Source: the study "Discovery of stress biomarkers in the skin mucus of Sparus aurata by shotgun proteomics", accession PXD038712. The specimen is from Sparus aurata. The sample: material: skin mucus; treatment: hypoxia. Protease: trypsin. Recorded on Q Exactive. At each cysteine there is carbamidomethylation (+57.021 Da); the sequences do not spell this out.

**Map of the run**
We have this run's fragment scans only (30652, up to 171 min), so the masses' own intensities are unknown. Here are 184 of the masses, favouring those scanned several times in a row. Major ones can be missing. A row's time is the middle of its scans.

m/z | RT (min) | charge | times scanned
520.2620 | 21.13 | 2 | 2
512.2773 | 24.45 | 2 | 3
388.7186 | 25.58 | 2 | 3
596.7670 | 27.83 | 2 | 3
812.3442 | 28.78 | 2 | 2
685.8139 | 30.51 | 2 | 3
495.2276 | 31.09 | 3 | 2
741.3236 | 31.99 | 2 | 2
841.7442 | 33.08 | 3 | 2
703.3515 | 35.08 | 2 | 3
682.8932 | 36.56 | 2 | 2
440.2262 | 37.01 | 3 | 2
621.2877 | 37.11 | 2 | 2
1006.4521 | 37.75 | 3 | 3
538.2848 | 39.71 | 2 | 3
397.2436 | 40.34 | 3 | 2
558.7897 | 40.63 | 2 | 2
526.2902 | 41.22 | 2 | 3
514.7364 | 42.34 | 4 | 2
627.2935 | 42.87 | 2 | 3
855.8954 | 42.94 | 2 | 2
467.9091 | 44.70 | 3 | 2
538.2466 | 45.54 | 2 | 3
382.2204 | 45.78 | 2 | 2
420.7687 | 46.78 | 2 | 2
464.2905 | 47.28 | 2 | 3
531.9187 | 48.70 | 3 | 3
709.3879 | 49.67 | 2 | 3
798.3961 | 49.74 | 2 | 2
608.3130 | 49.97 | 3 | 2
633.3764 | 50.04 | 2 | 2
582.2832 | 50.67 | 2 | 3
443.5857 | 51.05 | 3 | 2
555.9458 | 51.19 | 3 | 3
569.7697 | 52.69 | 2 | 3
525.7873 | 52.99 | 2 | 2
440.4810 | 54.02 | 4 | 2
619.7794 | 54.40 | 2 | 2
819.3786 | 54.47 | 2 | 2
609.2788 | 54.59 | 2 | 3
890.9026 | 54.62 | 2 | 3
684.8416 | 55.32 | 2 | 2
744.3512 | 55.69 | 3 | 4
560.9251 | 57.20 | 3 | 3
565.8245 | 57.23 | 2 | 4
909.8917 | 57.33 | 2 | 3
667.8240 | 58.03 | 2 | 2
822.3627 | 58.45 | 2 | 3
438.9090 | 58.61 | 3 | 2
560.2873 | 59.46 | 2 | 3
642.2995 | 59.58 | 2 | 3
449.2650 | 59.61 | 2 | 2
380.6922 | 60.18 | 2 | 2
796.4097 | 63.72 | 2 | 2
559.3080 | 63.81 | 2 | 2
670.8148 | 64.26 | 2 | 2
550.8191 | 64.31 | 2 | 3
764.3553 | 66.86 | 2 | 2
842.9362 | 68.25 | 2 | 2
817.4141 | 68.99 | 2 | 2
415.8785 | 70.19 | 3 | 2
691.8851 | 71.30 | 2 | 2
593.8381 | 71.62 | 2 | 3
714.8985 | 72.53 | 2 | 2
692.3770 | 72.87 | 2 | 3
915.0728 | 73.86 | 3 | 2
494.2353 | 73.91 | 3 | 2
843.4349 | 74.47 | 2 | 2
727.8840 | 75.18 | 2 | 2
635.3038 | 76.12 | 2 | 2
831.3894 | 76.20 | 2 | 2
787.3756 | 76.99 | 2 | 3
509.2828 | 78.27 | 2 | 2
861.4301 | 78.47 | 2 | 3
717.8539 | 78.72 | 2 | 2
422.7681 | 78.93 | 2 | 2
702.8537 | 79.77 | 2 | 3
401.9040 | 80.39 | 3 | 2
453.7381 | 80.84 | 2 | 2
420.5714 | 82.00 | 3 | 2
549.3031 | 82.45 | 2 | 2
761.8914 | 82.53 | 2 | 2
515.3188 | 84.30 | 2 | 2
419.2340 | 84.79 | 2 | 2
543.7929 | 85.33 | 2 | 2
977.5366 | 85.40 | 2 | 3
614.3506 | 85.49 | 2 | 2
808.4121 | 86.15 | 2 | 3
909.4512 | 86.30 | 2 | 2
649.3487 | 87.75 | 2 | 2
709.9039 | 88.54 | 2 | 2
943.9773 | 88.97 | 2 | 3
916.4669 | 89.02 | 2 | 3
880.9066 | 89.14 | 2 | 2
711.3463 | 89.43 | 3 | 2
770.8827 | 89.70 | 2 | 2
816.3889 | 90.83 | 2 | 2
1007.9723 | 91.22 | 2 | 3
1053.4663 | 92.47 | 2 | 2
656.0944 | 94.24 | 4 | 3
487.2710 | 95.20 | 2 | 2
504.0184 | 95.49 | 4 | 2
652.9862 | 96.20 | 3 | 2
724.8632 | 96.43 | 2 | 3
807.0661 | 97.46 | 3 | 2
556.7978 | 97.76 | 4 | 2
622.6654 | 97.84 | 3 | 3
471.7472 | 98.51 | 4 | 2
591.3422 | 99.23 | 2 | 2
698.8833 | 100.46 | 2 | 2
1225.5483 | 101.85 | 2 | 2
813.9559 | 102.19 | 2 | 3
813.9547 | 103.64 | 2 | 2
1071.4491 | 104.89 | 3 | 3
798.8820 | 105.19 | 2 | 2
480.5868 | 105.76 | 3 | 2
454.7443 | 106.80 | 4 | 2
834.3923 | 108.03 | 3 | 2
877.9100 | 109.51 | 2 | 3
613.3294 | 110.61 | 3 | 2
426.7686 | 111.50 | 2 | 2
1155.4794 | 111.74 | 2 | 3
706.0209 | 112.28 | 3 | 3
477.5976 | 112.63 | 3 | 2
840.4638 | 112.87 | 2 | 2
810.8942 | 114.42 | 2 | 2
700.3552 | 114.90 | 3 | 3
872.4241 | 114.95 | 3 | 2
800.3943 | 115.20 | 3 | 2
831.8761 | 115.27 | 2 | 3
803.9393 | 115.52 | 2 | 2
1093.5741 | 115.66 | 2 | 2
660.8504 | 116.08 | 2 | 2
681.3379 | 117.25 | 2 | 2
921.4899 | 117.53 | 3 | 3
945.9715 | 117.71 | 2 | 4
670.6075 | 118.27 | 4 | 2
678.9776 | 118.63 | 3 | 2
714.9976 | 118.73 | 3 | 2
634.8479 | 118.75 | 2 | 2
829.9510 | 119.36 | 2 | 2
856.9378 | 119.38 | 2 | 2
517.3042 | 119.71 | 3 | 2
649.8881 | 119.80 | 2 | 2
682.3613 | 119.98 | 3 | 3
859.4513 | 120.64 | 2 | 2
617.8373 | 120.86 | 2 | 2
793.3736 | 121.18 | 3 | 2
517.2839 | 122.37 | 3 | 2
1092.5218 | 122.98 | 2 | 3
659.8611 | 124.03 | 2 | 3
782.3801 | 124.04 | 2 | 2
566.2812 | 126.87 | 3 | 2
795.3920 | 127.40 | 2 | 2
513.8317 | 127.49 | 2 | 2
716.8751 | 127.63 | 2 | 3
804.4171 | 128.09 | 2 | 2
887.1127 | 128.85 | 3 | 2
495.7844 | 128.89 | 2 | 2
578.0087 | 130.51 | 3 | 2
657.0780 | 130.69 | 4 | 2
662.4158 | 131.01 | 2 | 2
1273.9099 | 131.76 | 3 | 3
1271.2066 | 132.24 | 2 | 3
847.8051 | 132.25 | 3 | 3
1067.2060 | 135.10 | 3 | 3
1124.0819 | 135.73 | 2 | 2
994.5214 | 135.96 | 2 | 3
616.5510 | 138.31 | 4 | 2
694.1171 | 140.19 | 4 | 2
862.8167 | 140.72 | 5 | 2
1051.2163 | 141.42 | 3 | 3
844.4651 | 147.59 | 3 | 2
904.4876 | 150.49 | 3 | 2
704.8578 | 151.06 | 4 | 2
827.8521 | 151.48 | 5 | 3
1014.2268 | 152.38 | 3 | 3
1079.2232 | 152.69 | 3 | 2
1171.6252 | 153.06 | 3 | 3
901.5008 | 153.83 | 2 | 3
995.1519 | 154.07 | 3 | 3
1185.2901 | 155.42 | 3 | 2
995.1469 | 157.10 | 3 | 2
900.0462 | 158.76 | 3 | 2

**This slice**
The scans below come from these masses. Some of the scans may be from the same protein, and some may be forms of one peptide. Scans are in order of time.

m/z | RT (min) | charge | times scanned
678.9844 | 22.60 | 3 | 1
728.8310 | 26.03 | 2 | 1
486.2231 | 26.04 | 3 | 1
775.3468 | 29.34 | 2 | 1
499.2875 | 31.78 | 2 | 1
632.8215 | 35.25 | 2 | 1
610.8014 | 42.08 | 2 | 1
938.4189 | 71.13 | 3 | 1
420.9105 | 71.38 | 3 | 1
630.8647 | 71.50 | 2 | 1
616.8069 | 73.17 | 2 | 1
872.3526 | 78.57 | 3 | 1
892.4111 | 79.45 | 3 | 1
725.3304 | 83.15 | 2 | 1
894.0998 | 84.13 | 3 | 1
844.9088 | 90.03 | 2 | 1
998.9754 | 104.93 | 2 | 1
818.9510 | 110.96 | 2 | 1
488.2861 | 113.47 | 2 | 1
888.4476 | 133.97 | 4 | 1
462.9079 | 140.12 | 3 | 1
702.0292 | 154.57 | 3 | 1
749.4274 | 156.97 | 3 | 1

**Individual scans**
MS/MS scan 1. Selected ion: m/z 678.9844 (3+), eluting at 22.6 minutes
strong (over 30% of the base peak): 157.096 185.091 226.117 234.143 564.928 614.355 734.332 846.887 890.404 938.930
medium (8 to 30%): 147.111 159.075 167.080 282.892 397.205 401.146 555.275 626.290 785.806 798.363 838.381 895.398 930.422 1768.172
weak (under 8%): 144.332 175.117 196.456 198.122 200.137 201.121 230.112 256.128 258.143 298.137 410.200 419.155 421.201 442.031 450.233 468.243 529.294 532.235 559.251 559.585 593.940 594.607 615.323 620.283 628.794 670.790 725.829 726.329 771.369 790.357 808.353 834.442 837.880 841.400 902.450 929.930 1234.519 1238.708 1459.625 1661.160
Marked peaks:
147.11,y1 +K
234.14,y2 +S
397.21,y3 +Y
468.24,y4 +A
555.28,y5 +S
841.40,y8 +ASQ
421.20,y8++
734.33,y13++
798.36,y14++ +Q
846.89,y15++ +P
890.40,y16++ +S
593.94,y16+++
938.93,y17++ +P
626.29,y17+++
159.08,b2 +AS
256.13,b3 +P
450.23,y4-H2O
725.83,y13-NH3++
837.88,y15-H2O++
838.38,y15-NH3++
929.93,y17-H2O++
930.42,y17-NH3++
157.10,internal SP-CO
167.08,internal SP-H2O
185.09,internal SP
198.12,internal PQ-CO
226.12,internal PQ
410.20,internal PSPQ
726.33,y13-NH3++ 13C
Suggested sequence: ASPSPQPDREEASQSAYSK (confidence 99%)
Source protein: Lysine-specific demethylase (KDM3B, A0A671VC46)

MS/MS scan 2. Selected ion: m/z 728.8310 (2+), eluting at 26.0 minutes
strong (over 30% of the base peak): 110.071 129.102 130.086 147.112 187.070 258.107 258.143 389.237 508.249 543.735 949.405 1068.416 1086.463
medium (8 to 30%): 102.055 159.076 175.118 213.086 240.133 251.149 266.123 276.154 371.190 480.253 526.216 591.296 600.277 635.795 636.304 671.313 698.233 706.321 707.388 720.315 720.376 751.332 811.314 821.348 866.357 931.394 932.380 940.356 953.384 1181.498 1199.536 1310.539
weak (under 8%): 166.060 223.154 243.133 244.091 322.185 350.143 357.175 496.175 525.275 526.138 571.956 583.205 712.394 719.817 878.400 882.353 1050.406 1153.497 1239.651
Marked peaks:
147.11,y1 +K
276.15,y2 +E
389.24,y3 +L
591.30,y5 +SD
706.32,y6 +D
821.35,y7 +D
949.41,y8 +Q
1086.46,y9 +H
543.74,y9++
1199.54,y10 +L
600.28,y10++
635.80,y11++ +A
671.31,y12++ +A
187.07,b2 +DA
258.11,b3 +A
371.19,b4 +L
508.25,b5 +H
636.30,b6 +Q
751.33,b7 +D
866.36,b8 +D
953.38,b9 +S
1068.42,b10 +D
1181.50,b11 +L
1310.54,b12 +E
129.10,y1-H2O
130.09,y1-NH3
258.14,y2-H2O
931.39,y8-H2O
932.38,y8-NH3
1050.41,b10-H2O
159.08,a2
480.25,a5
719.82,parent-H2O++
720.32,parent-NH3++
223.15,internal LH-CO
243.13,internal LE
244.09,internal QD
251.15,internal LH
266.12,internal HQ
322.19,internal ALH
496.18,internal HQDD
102.06,Imm-E
110.07,Imm-H
Suggested sequence: DAALHQDDSDLEK (confidence 99%)
Source protein: Dynein cytoplasmic 1 intermediate chain 2 (DYNC1I2, A0A671YPM8)

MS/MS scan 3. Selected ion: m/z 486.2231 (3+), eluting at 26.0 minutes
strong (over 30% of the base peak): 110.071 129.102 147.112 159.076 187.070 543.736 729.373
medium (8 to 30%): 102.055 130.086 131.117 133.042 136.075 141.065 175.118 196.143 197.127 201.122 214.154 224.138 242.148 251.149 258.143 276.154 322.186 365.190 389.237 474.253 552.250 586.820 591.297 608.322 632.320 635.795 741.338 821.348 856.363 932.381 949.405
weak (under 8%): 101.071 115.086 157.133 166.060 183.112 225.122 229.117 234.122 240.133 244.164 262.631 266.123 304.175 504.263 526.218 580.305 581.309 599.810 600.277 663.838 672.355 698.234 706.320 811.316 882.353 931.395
The same neutral mass as scan 2, in a different charge state and at about the same time. The peaks in common include scan 2's y3, y5, y6, y7, y8, y9++, y10++ and y11++.
Marked peaks:
147.11,y1 +K
276.15,y2 +E
389.24,y3 +L
504.26,y4 +D
591.30,y5 +S
706.32,y6 +D
821.35,y7 +D
949.41,y8 +Q
543.74,y9++ +H
600.28,y10++ +L
635.80,y11++ +A
187.07,b2 +DA
129.10,y1-H2O
130.09,y1-NH3
258.14,y2-H2O
931.40,y8-H2O
932.38,y8-NH3
159.08,a2
201.12,internal DL-CO
229.12,internal DL
251.15,internal LH
266.12,internal HQ
322.19,internal ALH
101.07,Imm-Q
102.06,Imm-E
110.07,Imm-H
Suggested sequence: DAALHQDDSDLEK (confidence 99%)
Source protein: Dynein cytoplasmic 1 intermediate chain 2 (DYNC1I2, A0A671YPM8)

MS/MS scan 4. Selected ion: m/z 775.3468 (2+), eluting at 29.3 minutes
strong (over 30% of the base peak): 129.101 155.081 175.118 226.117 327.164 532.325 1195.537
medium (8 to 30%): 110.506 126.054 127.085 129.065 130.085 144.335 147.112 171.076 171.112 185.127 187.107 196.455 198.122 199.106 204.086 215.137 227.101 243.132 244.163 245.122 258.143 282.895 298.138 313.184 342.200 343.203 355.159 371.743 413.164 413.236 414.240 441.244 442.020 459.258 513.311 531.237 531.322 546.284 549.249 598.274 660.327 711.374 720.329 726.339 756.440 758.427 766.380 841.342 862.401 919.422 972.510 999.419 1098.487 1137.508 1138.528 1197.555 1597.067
Marked peaks:
147.11,y1 +K
841.34,y7
999.42,y9 +SA
1098.49,y10 +V
1195.54,y11 +P
598.27,y11++
155.08,b2 +GP
226.12,b3 +A
355.16,b4 +E
129.10,y1-H2O
130.09,y1-NH3
127.09,a2
198.12,a3
327.16,a4
258.14,internal VSA
298.14,internal PAE
Suggested sequence: GPAEPVSACSSCVTK (confidence 90%)
Source protein: Box C/D snoRNA protein 1 (ZNHIT6, A0A671XVS9)

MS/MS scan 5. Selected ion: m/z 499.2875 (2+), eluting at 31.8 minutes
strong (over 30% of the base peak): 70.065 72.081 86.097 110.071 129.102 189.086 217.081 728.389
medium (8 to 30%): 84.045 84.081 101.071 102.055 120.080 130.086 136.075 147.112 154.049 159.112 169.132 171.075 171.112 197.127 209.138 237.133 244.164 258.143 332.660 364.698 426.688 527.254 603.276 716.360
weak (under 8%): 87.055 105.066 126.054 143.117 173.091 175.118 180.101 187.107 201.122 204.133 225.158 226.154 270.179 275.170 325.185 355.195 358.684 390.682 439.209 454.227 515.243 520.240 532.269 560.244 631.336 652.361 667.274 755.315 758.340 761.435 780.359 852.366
Marked peaks:
147.11,y1 +K
275.17,y2 +Q
532.27,y4 +QE
631.34,y5 +V
728.39,y6 +P
364.70,y6++
171.11,b2 +LG
270.18,b3 +V
129.10,y1-H2O
130.09,y1-NH3
258.14,y2-NH3
515.24,y4-NH3
143.12,a2
325.19,internal PVQ
454.23,internal PVQE
70.07,Imm-P
72.08,Imm-V
84.05,Imm-E-H2O
84.08,Imm-K-NH3
86.10,Imm-L/I
101.07,Imm-Q
102.06,Imm-E
Suggested sequence: LGVPVQEQK (confidence 99%)
Source protein: ISG15 ubiquitin like modifier (LOC115581767, A0A671XAL2)

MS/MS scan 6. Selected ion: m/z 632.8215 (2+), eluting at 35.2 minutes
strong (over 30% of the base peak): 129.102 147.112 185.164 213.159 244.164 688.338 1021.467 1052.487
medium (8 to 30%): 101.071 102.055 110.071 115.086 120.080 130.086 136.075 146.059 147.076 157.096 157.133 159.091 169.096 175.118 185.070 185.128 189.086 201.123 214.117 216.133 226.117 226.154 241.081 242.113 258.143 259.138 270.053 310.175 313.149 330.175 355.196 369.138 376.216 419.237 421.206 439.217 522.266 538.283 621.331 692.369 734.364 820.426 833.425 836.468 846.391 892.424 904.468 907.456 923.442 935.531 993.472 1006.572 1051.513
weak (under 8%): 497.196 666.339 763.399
Marked peaks:
147.11,y1 +K
310.18,y2 +Y
439.22,y3 +E
538.28,y4 +V
666.34,y5 +Q
923.44,y7 +EQ
1052.49,y8 +E
213.16,b2 +LV
129.10,y1-H2O
130.09,y1-NH3
421.21,y3-H2O
185.16,a2
101.07,Imm-Q
102.06,Imm-E
136.08,Imm-Y
Suggested sequence: LVEEQQVEYK (confidence 99%)
Source protein: Upstream binding transcription factor, like (ubtfl, A0A671Z4Z0)

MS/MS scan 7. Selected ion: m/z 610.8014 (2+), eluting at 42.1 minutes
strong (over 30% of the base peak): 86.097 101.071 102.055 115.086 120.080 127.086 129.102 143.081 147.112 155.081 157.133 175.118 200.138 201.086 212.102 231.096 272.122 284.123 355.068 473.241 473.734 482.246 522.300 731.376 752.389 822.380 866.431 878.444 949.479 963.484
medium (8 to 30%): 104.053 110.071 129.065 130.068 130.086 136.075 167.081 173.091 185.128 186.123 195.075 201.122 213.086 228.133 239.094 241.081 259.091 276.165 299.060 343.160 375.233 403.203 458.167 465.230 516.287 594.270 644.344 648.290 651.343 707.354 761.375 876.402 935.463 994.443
Marked peaks:
175.12,y1 +R
403.20,y3 +NN
516.29,y4 +L
644.34,y5 +Q
731.38,y6 +S
878.44,y7 +F
949.48,y8 +A
143.08,b2 +AA
272.12,b3 +E
343.16,b4 +A
115.09,a2
86.10,Imm-L/I
101.07,Imm-Q
102.06,Imm-E
120.08,Imm-F
Suggested sequence: AAEAFSQLNNR (confidence 90%)
Source protein: Epidermal growth factor receptor kinase substrate 8-like protein 2 (EPS8L2, A0A671W9R6)

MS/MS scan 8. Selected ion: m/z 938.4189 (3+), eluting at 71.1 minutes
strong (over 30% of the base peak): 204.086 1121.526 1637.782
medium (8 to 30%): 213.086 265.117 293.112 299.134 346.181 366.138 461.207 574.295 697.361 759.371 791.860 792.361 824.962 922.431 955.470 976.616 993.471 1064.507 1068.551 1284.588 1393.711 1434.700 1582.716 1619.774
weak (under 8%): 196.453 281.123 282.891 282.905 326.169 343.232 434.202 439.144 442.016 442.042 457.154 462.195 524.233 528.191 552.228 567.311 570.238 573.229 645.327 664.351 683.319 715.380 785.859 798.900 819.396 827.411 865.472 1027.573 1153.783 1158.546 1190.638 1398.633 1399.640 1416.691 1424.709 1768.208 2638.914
Marked peaks: no assignments
Suggested sequence: no reliable match

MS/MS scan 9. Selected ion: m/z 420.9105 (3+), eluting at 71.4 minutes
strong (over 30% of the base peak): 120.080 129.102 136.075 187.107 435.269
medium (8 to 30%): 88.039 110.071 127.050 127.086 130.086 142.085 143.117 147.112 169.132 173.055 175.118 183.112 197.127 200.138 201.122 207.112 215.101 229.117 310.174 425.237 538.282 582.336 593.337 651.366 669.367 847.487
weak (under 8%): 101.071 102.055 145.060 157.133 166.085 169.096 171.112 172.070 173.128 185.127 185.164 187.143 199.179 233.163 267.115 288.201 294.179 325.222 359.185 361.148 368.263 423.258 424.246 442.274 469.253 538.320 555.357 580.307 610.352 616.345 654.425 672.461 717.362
Marked peaks:
147.11,y1 +K
310.17,y2 +Y
423.26,y3 +L
538.28,y4 +D
651.37,y5 +I
847.49,y7 +PV
424.25,y7++
215.10,b2 +DV
610.35,b6
129.10,y1-H2O
130.09,y1-NH3
88.04,a1
187.11,a2
325.22,internal KPV
425.24,internal PVID
538.32,internal PVIDL
136.08,Imm-Y
Suggested sequence: DVAKPVIDLYK (confidence 99%)
Source protein: GTP:AMP phosphotransferase AK3, mitochondrial (AK4, A0A671VDT3)

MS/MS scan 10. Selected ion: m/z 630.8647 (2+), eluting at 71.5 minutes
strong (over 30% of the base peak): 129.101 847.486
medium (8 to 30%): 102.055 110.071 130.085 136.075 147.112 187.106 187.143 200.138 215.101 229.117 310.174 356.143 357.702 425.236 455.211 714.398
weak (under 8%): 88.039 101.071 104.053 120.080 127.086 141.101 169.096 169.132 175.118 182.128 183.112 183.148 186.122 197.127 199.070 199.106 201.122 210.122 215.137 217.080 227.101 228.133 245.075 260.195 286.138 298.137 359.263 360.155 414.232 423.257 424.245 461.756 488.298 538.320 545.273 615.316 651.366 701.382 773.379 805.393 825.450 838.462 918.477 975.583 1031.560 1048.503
The same neutral mass as scan 9, in a different charge state and at about the same time. Recurring here: that scan's b2, y1, y2, y3, y5, y7 and y7++.
Marked peaks:
147.11,y1 +K
310.17,y2 +Y
423.26,y3 +L
651.37,y5 +ID
847.49,y7 +PV
424.25,y7++
975.58,y8 +K
488.30,y8++
215.10,b2 +DV
286.14,b3 +A
414.23,b4 +K
838.46,b8
129.10,y1-H2O
130.09,y1-NH3
88.04,a1
187.11,a2
425.24,internal PVID
538.32,internal PVIDL
701.38,internal PVIDLY
136.08,Imm-Y
Suggested sequence: DVAKPVIDLYK (confidence 99%)
Source protein: GTP:AMP phosphotransferase AK3, mitochondrial (AK4, A0A671VDT3)

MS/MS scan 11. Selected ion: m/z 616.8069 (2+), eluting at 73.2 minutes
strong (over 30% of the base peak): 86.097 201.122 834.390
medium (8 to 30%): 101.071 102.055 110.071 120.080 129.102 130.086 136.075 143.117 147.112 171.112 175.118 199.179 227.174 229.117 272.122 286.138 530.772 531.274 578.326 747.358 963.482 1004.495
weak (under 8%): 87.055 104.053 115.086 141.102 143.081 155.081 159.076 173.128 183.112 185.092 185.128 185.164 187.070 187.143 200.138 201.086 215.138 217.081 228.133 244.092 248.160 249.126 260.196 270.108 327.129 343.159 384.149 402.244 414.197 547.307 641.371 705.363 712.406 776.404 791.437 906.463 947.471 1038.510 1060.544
Marked peaks:
175.12,y1 +R
402.24,y3 +LN
747.36,y6 +ESE
834.39,y7 +S
947.47,y8 +L
1004.50,y9 +G
229.12,b2 +DL
286.14,b3 +G
201.12,a2
86.10,Imm-L/I
87.06,Imm-N
102.06,Imm-E
Suggested sequence: DLGLSESELNR (confidence 99%)
Source protein: Centrosomal protein 43 (cep43, A0A671TWP5)

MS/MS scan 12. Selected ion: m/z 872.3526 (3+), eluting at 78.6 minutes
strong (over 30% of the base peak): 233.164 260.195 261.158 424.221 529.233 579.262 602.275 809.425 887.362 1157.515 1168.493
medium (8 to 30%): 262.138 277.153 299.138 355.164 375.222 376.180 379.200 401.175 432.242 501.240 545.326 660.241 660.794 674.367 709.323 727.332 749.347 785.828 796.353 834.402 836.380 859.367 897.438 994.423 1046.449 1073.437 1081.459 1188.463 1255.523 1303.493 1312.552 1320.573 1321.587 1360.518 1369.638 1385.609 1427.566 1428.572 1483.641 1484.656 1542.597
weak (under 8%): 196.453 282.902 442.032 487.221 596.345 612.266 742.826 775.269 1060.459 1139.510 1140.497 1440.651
Marked peaks:
260.20,y2 +LK
375.22,y3 +D
432.24,y4 +G
545.33,y5 +L
674.37,y6 +E
834.40,y7 +C
994.42,y8 +C
1081.46,y9 +S
1168.49,y10 +S
1255.52,y11 +S
1312.55,y12 +G
1427.57,y13 +D
1542.60,y14 +D
401.18,b3 +RDE
529.23,b4 +Q
727.33,b6 +PT
887.36,b7 +C
1073.44,b8 +W
1188.46,b9 +D
1303.49,b10 +D
1360.52,b11 +G
709.32,b6-H2O
355.16,b6-H2O++
501.24,a4
859.37,a7
660.24,internal PTCWD
775.27,internal PTCWDD
1428.57,y13 13C
Suggested sequence: RDEQPTCWDDGSSSCCELGDLK (confidence 99%)
Source protein: poly(ADP-ribose) glycohydrolase (pargl, A0A671YJW5)

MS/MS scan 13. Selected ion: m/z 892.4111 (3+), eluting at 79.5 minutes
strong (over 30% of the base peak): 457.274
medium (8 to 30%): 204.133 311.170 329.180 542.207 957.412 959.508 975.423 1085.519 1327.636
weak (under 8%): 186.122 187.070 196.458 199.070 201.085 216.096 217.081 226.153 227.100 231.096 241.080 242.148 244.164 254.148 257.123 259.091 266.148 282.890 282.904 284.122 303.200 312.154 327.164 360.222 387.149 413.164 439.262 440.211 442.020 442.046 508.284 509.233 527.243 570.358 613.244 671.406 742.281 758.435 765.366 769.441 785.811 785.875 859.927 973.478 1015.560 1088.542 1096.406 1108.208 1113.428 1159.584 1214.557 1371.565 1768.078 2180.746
Marked peaks:
204.13,y2 +GK
303.20,y3 +V
360.22,y4 +G
457.27,y5 +P
570.36,y6 +I
671.41,y7 +T
758.44,y8 +S
959.51,y10 +SN
1088.54,y11 +E
1159.58,y12 +A
217.08,b2 +ES
975.42,b9
186.12,y2-H2O
199.07,b2-H2O
312.15,b3-H2O
440.21,b4-H2O
527.24,b5-H2O
957.41,b9-H2O
187.07,internal EG
201.09,internal EA
216.10,internal QS
227.10,internal PE
231.10,internal ET
241.08,internal EE-H2O
242.15,internal LQ
254.15,internal PGV
259.09,internal EE
284.12,internal PEG
311.17,internal PGVG
329.18,internal SLQ
387.15,internal GEEA
413.16,internal PEGE
542.21,internal PEGEE
613.24,internal PEGEEA
Suggested sequence: ESLQSEAETPEGEEAESNSTIPGVGK (confidence 90%)
Source protein: Rho GTPase activating protein 45 (ARHGAP45, A0A671U2R3)

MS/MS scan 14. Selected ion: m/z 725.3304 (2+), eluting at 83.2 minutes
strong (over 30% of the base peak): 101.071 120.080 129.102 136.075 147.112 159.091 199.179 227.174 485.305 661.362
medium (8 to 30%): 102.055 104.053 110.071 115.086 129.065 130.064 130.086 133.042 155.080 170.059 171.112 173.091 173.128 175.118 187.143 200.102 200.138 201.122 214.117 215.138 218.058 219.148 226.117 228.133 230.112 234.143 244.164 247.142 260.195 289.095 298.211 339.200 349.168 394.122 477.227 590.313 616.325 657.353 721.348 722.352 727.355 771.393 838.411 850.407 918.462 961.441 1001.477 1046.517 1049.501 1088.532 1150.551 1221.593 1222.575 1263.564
Marked peaks:
147.11,y1 +K
260.20,y2 +L
485.31,y4 +PQ
657.35,y6 +GD
771.39,y7 +N
918.46,y8 +F
1046.52,y10 +GA
1263.56,y12 +GC
129.10,y1-H2O
130.09,y1-NH3
289.10,internal CGA
339.20,internal PQL
101.07,Imm-Q
120.08,Imm-F
133.04,Imm-C(cam)
159.09,Imm-W
Suggested sequence: WGCGAFNGDPQLK (confidence 99%)
Source protein: poly(ADP-ribose) glycohydrolase (pargl, A0A671YJW5)

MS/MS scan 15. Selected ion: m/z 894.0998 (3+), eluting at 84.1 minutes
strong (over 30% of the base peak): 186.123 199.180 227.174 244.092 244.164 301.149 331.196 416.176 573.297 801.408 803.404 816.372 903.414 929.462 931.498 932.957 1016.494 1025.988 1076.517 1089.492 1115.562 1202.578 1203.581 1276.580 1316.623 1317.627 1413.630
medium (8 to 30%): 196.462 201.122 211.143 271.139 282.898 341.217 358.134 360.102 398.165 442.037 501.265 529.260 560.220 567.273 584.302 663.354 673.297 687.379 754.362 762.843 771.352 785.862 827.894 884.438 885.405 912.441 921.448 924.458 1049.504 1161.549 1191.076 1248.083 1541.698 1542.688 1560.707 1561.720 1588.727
Marked peaks:
803.40,y7
931.50,y8 +K
1161.55,y10 +DD
1276.58,y11 +D
1413.63,y12 +H
1541.70,y13 +Q
771.35,y13++
827.89,y14++ +I
884.44,y15++ +L
932.96,y16++ +P
1025.99,y18++ +GE
1076.52,y19++ +T
1248.08,y22++ +DDI
186.12,b2 +GK
301.15,b3 +D
416.18,b4 +D
529.26,b5 +I
816.37,b8 +TGE
762.84,y13-NH3++
924.46,y16-NH3++
398.17,b4-H2O
501.27,a5
Suggested sequence: GKDDITGEPLIQHDDDKPEALMSR (confidence 99%)
Source protein: GTP:AMP phosphotransferase AK3, mitochondrial (AK4, A0A671VDT3)

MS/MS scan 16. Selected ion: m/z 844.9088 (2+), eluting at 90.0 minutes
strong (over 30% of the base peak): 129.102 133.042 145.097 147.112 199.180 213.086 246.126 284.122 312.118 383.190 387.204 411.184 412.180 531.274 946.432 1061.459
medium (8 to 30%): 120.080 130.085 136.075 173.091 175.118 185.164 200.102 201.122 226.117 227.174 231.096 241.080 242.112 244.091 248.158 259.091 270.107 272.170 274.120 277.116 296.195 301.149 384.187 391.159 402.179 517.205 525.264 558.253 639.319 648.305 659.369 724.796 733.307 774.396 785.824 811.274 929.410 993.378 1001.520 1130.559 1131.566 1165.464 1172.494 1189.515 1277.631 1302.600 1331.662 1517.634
Marked peaks:
147.11,y1 +K
648.31,y5
946.43,y8 +PSN
1061.46,y9 +D
1189.52,y10 +Q
1302.60,y11 +L
227.17,b2 +LL
387.20,b3 +C
129.10,y1-H2O
130.09,y1-NH3
929.41,y8-NH3
1172.49,y10-NH3
199.18,a2
402.18,internal CLQ
517.21,internal CLQD
133.04,Imm-C(cam)
Suggested sequence: LLCLQDPSNSNNWK (confidence 99%)
Source protein: Lysine-specific demethylase (KDM3B, A0A671VC46)

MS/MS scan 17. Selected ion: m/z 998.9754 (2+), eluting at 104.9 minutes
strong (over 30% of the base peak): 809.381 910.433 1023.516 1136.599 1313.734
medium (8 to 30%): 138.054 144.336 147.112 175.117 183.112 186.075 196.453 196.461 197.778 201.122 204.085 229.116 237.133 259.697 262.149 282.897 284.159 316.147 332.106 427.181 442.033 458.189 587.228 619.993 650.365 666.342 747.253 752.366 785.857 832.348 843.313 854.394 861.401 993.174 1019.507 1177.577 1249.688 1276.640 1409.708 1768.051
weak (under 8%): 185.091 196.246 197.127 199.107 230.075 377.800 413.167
Marked peaks:
175.12,y1 +R
262.15,y2 +S
752.37,y6
809.38,y7 +G
910.43,y8 +T
1023.52,y9 +I
1136.60,y10 +I
1249.69,y11 +L
1409.71,y12 +C
229.12,b2 +LD
458.19,b4 +DN
587.23,b5 +E
747.25,b6 +C
843.31,b7-NH3
201.12,a2
316.15,a3
230.08,internal DN
Suggested sequence: LDDNECLIITGSQQFSR selected as M+1 (confidence 99%)
Source protein: poly(ADP-ribose) glycohydrolase (pargl, A0A671YJW5)

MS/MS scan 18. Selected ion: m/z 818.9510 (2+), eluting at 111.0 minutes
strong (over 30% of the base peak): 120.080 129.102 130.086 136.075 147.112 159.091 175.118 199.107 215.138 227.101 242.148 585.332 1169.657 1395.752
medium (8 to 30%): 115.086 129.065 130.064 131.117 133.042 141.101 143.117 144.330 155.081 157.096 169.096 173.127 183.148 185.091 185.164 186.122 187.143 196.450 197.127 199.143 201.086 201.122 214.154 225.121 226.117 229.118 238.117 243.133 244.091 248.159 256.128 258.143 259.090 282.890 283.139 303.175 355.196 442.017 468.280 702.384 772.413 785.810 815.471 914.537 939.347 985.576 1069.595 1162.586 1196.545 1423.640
Marked peaks:
175.12,y1 +R
303.18,y2 +Q
702.38,y6
815.47,y7 +L
914.54,y8 +V
985.58,y9 +A
1169.66,y11 +PS
585.33,y11++
1395.75,y13 +PE
242.15,b2 +LQ
225.12,b2-NH3
214.15,a2
238.12,internal PSA-H2O
256.13,internal PSA
258.14,internal SAV
355.20,internal PSAV
468.28,internal PSAVL
Suggested sequence: LQPEPSAVLSQLAQR (confidence 99%)
Source protein: Ubiquitin associated protein 2b (LOC115581831, A0A671VN86)

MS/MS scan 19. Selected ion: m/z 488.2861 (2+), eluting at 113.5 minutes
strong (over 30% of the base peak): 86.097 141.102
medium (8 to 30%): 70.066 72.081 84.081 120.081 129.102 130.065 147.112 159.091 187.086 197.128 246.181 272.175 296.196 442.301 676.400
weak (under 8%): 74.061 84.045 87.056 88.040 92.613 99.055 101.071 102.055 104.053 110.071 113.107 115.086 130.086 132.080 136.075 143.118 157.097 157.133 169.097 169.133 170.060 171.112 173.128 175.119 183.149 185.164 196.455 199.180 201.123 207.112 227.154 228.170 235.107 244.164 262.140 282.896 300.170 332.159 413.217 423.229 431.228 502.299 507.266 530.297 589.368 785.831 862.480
Marked peaks:
147.11,y1 +K
246.18,y2 +V
442.30,y4 +PV
589.37,y5 +F
676.40,y6 +S
862.48,y7 +W
300.17,b2 +LW
129.10,y1-H2O
130.09,y1-NH3
228.17,y2-H2O
423.23,y7-NH3++
272.18,a2
169.13,internal PV-CO
197.13,internal PV
207.11,internal SF-CO
235.11,internal SF
296.20,internal PVV
332.16,internal SFP
431.23,internal SFPV
70.07,Imm-P
72.08,Imm-V
84.08,Imm-K-NH3
86.10,Imm-L/I
120.08,Imm-F
159.09,Imm-W
Suggested sequence: LWSFPVVK (confidence 99%)
Source protein: Olfactomedin-like (LOC115586035, A0A671WGU0)

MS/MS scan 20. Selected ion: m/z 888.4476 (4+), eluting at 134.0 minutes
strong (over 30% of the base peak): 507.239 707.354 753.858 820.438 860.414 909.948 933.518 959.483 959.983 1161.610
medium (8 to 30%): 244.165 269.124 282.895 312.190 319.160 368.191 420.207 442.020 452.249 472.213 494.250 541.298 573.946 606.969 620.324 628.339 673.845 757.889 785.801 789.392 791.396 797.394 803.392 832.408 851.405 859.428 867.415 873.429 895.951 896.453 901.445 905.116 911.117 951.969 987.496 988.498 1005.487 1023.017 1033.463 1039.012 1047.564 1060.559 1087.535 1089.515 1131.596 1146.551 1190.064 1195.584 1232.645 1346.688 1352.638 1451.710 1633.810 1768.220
Marked peaks:
319.16,y3 +DGK
420.21,y4 +T
507.24,y5 +S
620.32,y6 +I
707.35,y7 +S
820.44,y8 +I
933.52,y9 +L
1047.56,y10 +N
1161.61,y11 +N
1232.65,y12 +A
1633.81,y16
1023.02,y20++
312.19,b3 +TPL
541.30,b6 +SAA
987.50,b10
494.25,b10++
1346.69,b13 +PVY
673.85,b13++
753.86,b14++ +C
803.39,b15++ +V
860.41,b16++ +N
573.95,b16+++
909.95,b17++ +V
606.97,b17+++
959.48,b18++ +V
1195.58,b23++
797.39,b23+++
911.12,b26+++ +NNL
452.25,b5-H2O
851.41,b16-H2O++
901.45,b17-NH3++
959.98,b18++ 13C
Suggested sequence: TPLSAAAHTHPVYCVNVVGTQN[+0.9840]ANNLISISTDGK (confidence 75%) / TPLSAAAHTHPVYCVNVVGTQ[+0.9840]NANNLISISTDGK (confidence 10%) / TPLSAAAHTHPVYCVNVVGTQNANNLISISTDGK selected as M+1 (confidence 5%)
Source protein: Dynein cytoplasmic 1 intermediate chain 2 (DYNC1I2, A0A671YPM8)

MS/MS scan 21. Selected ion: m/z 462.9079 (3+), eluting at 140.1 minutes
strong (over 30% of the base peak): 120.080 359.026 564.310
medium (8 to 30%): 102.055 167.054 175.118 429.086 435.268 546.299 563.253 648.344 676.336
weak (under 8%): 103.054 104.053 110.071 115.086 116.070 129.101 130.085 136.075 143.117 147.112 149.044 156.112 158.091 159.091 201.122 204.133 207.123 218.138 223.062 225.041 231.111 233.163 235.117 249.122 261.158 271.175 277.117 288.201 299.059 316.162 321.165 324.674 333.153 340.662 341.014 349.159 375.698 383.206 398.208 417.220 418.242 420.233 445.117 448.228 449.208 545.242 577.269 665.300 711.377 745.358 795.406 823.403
Marked peaks:
175.12,y1 +R
288.20,y2 +I
435.27,y3 +F
218.14,y3++
564.31,y4 +E
711.38,y5 +F
349.16,b4
448.23,b5 +V
563.25,b6 +D
676.34,b7 +L
823.40,b8 +F
158.09,y1-NH3
271.18,y2-NH3
418.24,y3-NH3
546.30,y4-H2O
545.24,b6-H2O
321.17,a4
420.23,a5
648.34,a7
795.41,a8
207.12,internal PH-CO
233.16,internal LF-CO
235.12,internal PH
249.12,internal FE-CO
261.16,internal LF
277.12,internal FE
449.21,internal PHVD
102.06,Imm-E
110.07,Imm-H
120.08,Imm-F
Suggested sequence: GGPHVDLFEFIR (confidence 90%)
Source protein: poly(ADP-ribose) glycohydrolase (pargl, A0A671YJW5)

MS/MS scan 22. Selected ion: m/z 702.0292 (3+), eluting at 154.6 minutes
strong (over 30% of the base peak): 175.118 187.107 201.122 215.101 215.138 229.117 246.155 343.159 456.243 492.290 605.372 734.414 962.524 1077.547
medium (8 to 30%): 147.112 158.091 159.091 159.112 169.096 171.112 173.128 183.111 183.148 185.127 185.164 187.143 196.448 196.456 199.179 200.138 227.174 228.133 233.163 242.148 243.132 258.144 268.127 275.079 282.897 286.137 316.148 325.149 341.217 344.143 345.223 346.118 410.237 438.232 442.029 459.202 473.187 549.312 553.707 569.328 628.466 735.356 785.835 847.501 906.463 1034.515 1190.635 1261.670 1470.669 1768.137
Marked peaks:
175.12,y1 +R
246.16,y2 +A
345.22,y3 +V
492.29,y4 +F
605.37,y5 +I
734.41,y6 +E
847.50,y7 +I
962.52,y8 +D
1077.55,y9 +D
1190.64,y10 +L
1261.67,y11 +A
215.10,b2 +DV
343.16,b3 +Q
456.24,b4 +I
569.33,b5 +L
158.09,y1-NH3
325.15,b3-H2O
438.23,b4-H2O
187.11,a2
171.11,internal VA
185.13,internal AL
199.18,internal IL-CO
200.14,internal VQ-CO
201.12,internal LD-CO
215.14,internal IE-CO
227.17,internal IL
228.13,internal VQ
229.12,internal LD
242.15,internal QI
243.13,internal IE
275.08,internal NC
341.22,internal VQI
344.14,internal LDD
346.12,internal NCA
459.20,internal LNCA
473.19,internal DDIE
Suggested sequence: DVQILNCALDDIEIFVAR (confidence 99%)
Source protein: Epidermal growth factor receptor kinase substrate 8-like protein 2 (EPS8L2, A0A671W9R6)

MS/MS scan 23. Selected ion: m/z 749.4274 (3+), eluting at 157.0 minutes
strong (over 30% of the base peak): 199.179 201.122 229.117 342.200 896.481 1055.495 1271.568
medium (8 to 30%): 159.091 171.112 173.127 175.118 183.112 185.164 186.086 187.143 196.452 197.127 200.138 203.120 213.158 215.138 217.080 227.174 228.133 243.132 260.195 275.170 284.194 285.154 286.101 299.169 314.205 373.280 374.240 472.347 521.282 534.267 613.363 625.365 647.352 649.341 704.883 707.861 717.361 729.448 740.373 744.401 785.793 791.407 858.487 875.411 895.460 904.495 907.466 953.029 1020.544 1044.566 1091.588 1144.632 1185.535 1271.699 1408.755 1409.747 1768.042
Marked peaks: no assignments
Suggested sequence: not identified

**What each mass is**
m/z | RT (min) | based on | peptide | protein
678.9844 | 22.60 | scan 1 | ASPSPQPDREEASQSAYSK | KDM3B
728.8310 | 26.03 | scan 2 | DAALHQDDSDLEK | DYNC1I2
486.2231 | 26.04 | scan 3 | DAALHQDDSDLEK | DYNC1I2
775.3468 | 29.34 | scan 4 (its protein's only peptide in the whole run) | GPAEPVSACSSCVTK | ZNHIT6 (rests on one peptide)
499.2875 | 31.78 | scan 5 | LGVPVQEQK | ISG15 ubiquitin like modifier (A0A671XAL2)
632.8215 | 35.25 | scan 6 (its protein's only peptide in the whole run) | LVEEQQVEYK | ubtfl (rests on one peptide)
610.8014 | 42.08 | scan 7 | AAEAFSQLNNR | EPS8L2
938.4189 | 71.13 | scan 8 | unassigned | -
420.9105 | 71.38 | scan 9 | DVAKPVIDLYK | AK4
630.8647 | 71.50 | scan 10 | DVAKPVIDLYK | AK4
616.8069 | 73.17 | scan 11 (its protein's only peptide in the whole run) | DLGLSESELNR | cep43 (rests on one peptide)
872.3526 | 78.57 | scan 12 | RDEQPTCWDDGSSSCCELGDLK | pargl
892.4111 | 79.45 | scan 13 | ESLQSEAETPEGEEAESNSTIPGVGK | ARHGAP45
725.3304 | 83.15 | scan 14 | WGCGAFNGDPQLK | pargl
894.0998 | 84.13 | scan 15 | GKDDITGEPLIQHDDDKPEALMSR | AK4
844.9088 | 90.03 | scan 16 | LLCLQDPSNSNNWK | KDM3B
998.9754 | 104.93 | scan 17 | LDDNECLIITGSQQFSR selected as M+1 | pargl
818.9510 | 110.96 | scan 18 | LQPEPSAVLSQLAQR | Ubiquitin associated protein 2b (A0A671VN86)
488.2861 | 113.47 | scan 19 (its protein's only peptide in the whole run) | LWSFPVVK | Olfactomedin-like (A0A671WGU0) (rests on one peptide)
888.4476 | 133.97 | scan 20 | TPLSAAAHTHPVYCVNVVGTQN[+0.9840]ANNLISISTDGK (modification uncertain) | DYNC1I2
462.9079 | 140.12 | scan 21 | GGPHVDLFEFIR | pargl
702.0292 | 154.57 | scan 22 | DVQILNCALDDIEIFVAR | EPS8L2
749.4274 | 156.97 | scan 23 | unassigned | -

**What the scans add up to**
- Scans 1 and 16: 2 peptides of Lysine-specific demethylase (KDM3B, A0A671VC46). These scans cover residues 430-448 and 1412-1425 of its 1791 residues.
- Scans 2, 3 and 20: 2 peptides of Dynein cytoplasmic 1 intermediate chain 2 (DYNC1I2, A0A671YPM8). These scans cover residues 42-54 and 385-418 of its 650 residues.
- Scans 7 and 22: 2 peptides of Epidermal growth factor receptor kinase substrate 8-like protein 2 (EPS8L2, A0A671W9R6). These scans cover residues 239-256 and 260-270 of its 686 residues.
- Scans 9, 10 and 15: 2 peptides of GTP:AMP phosphotransferase AK3, mitochondrial (AK4, A0A671VDT3). These scans cover residues 146-169 and 175-185 of its 226 residues.
- Scans 12, 14, 17 and 21: 4 peptides of poly(ADP-ribose) glycohydrolase (pargl, A0A671YJW5). These scans cover residues 152-173, 490-506, 582-594 and 654-665 of its 675 residues.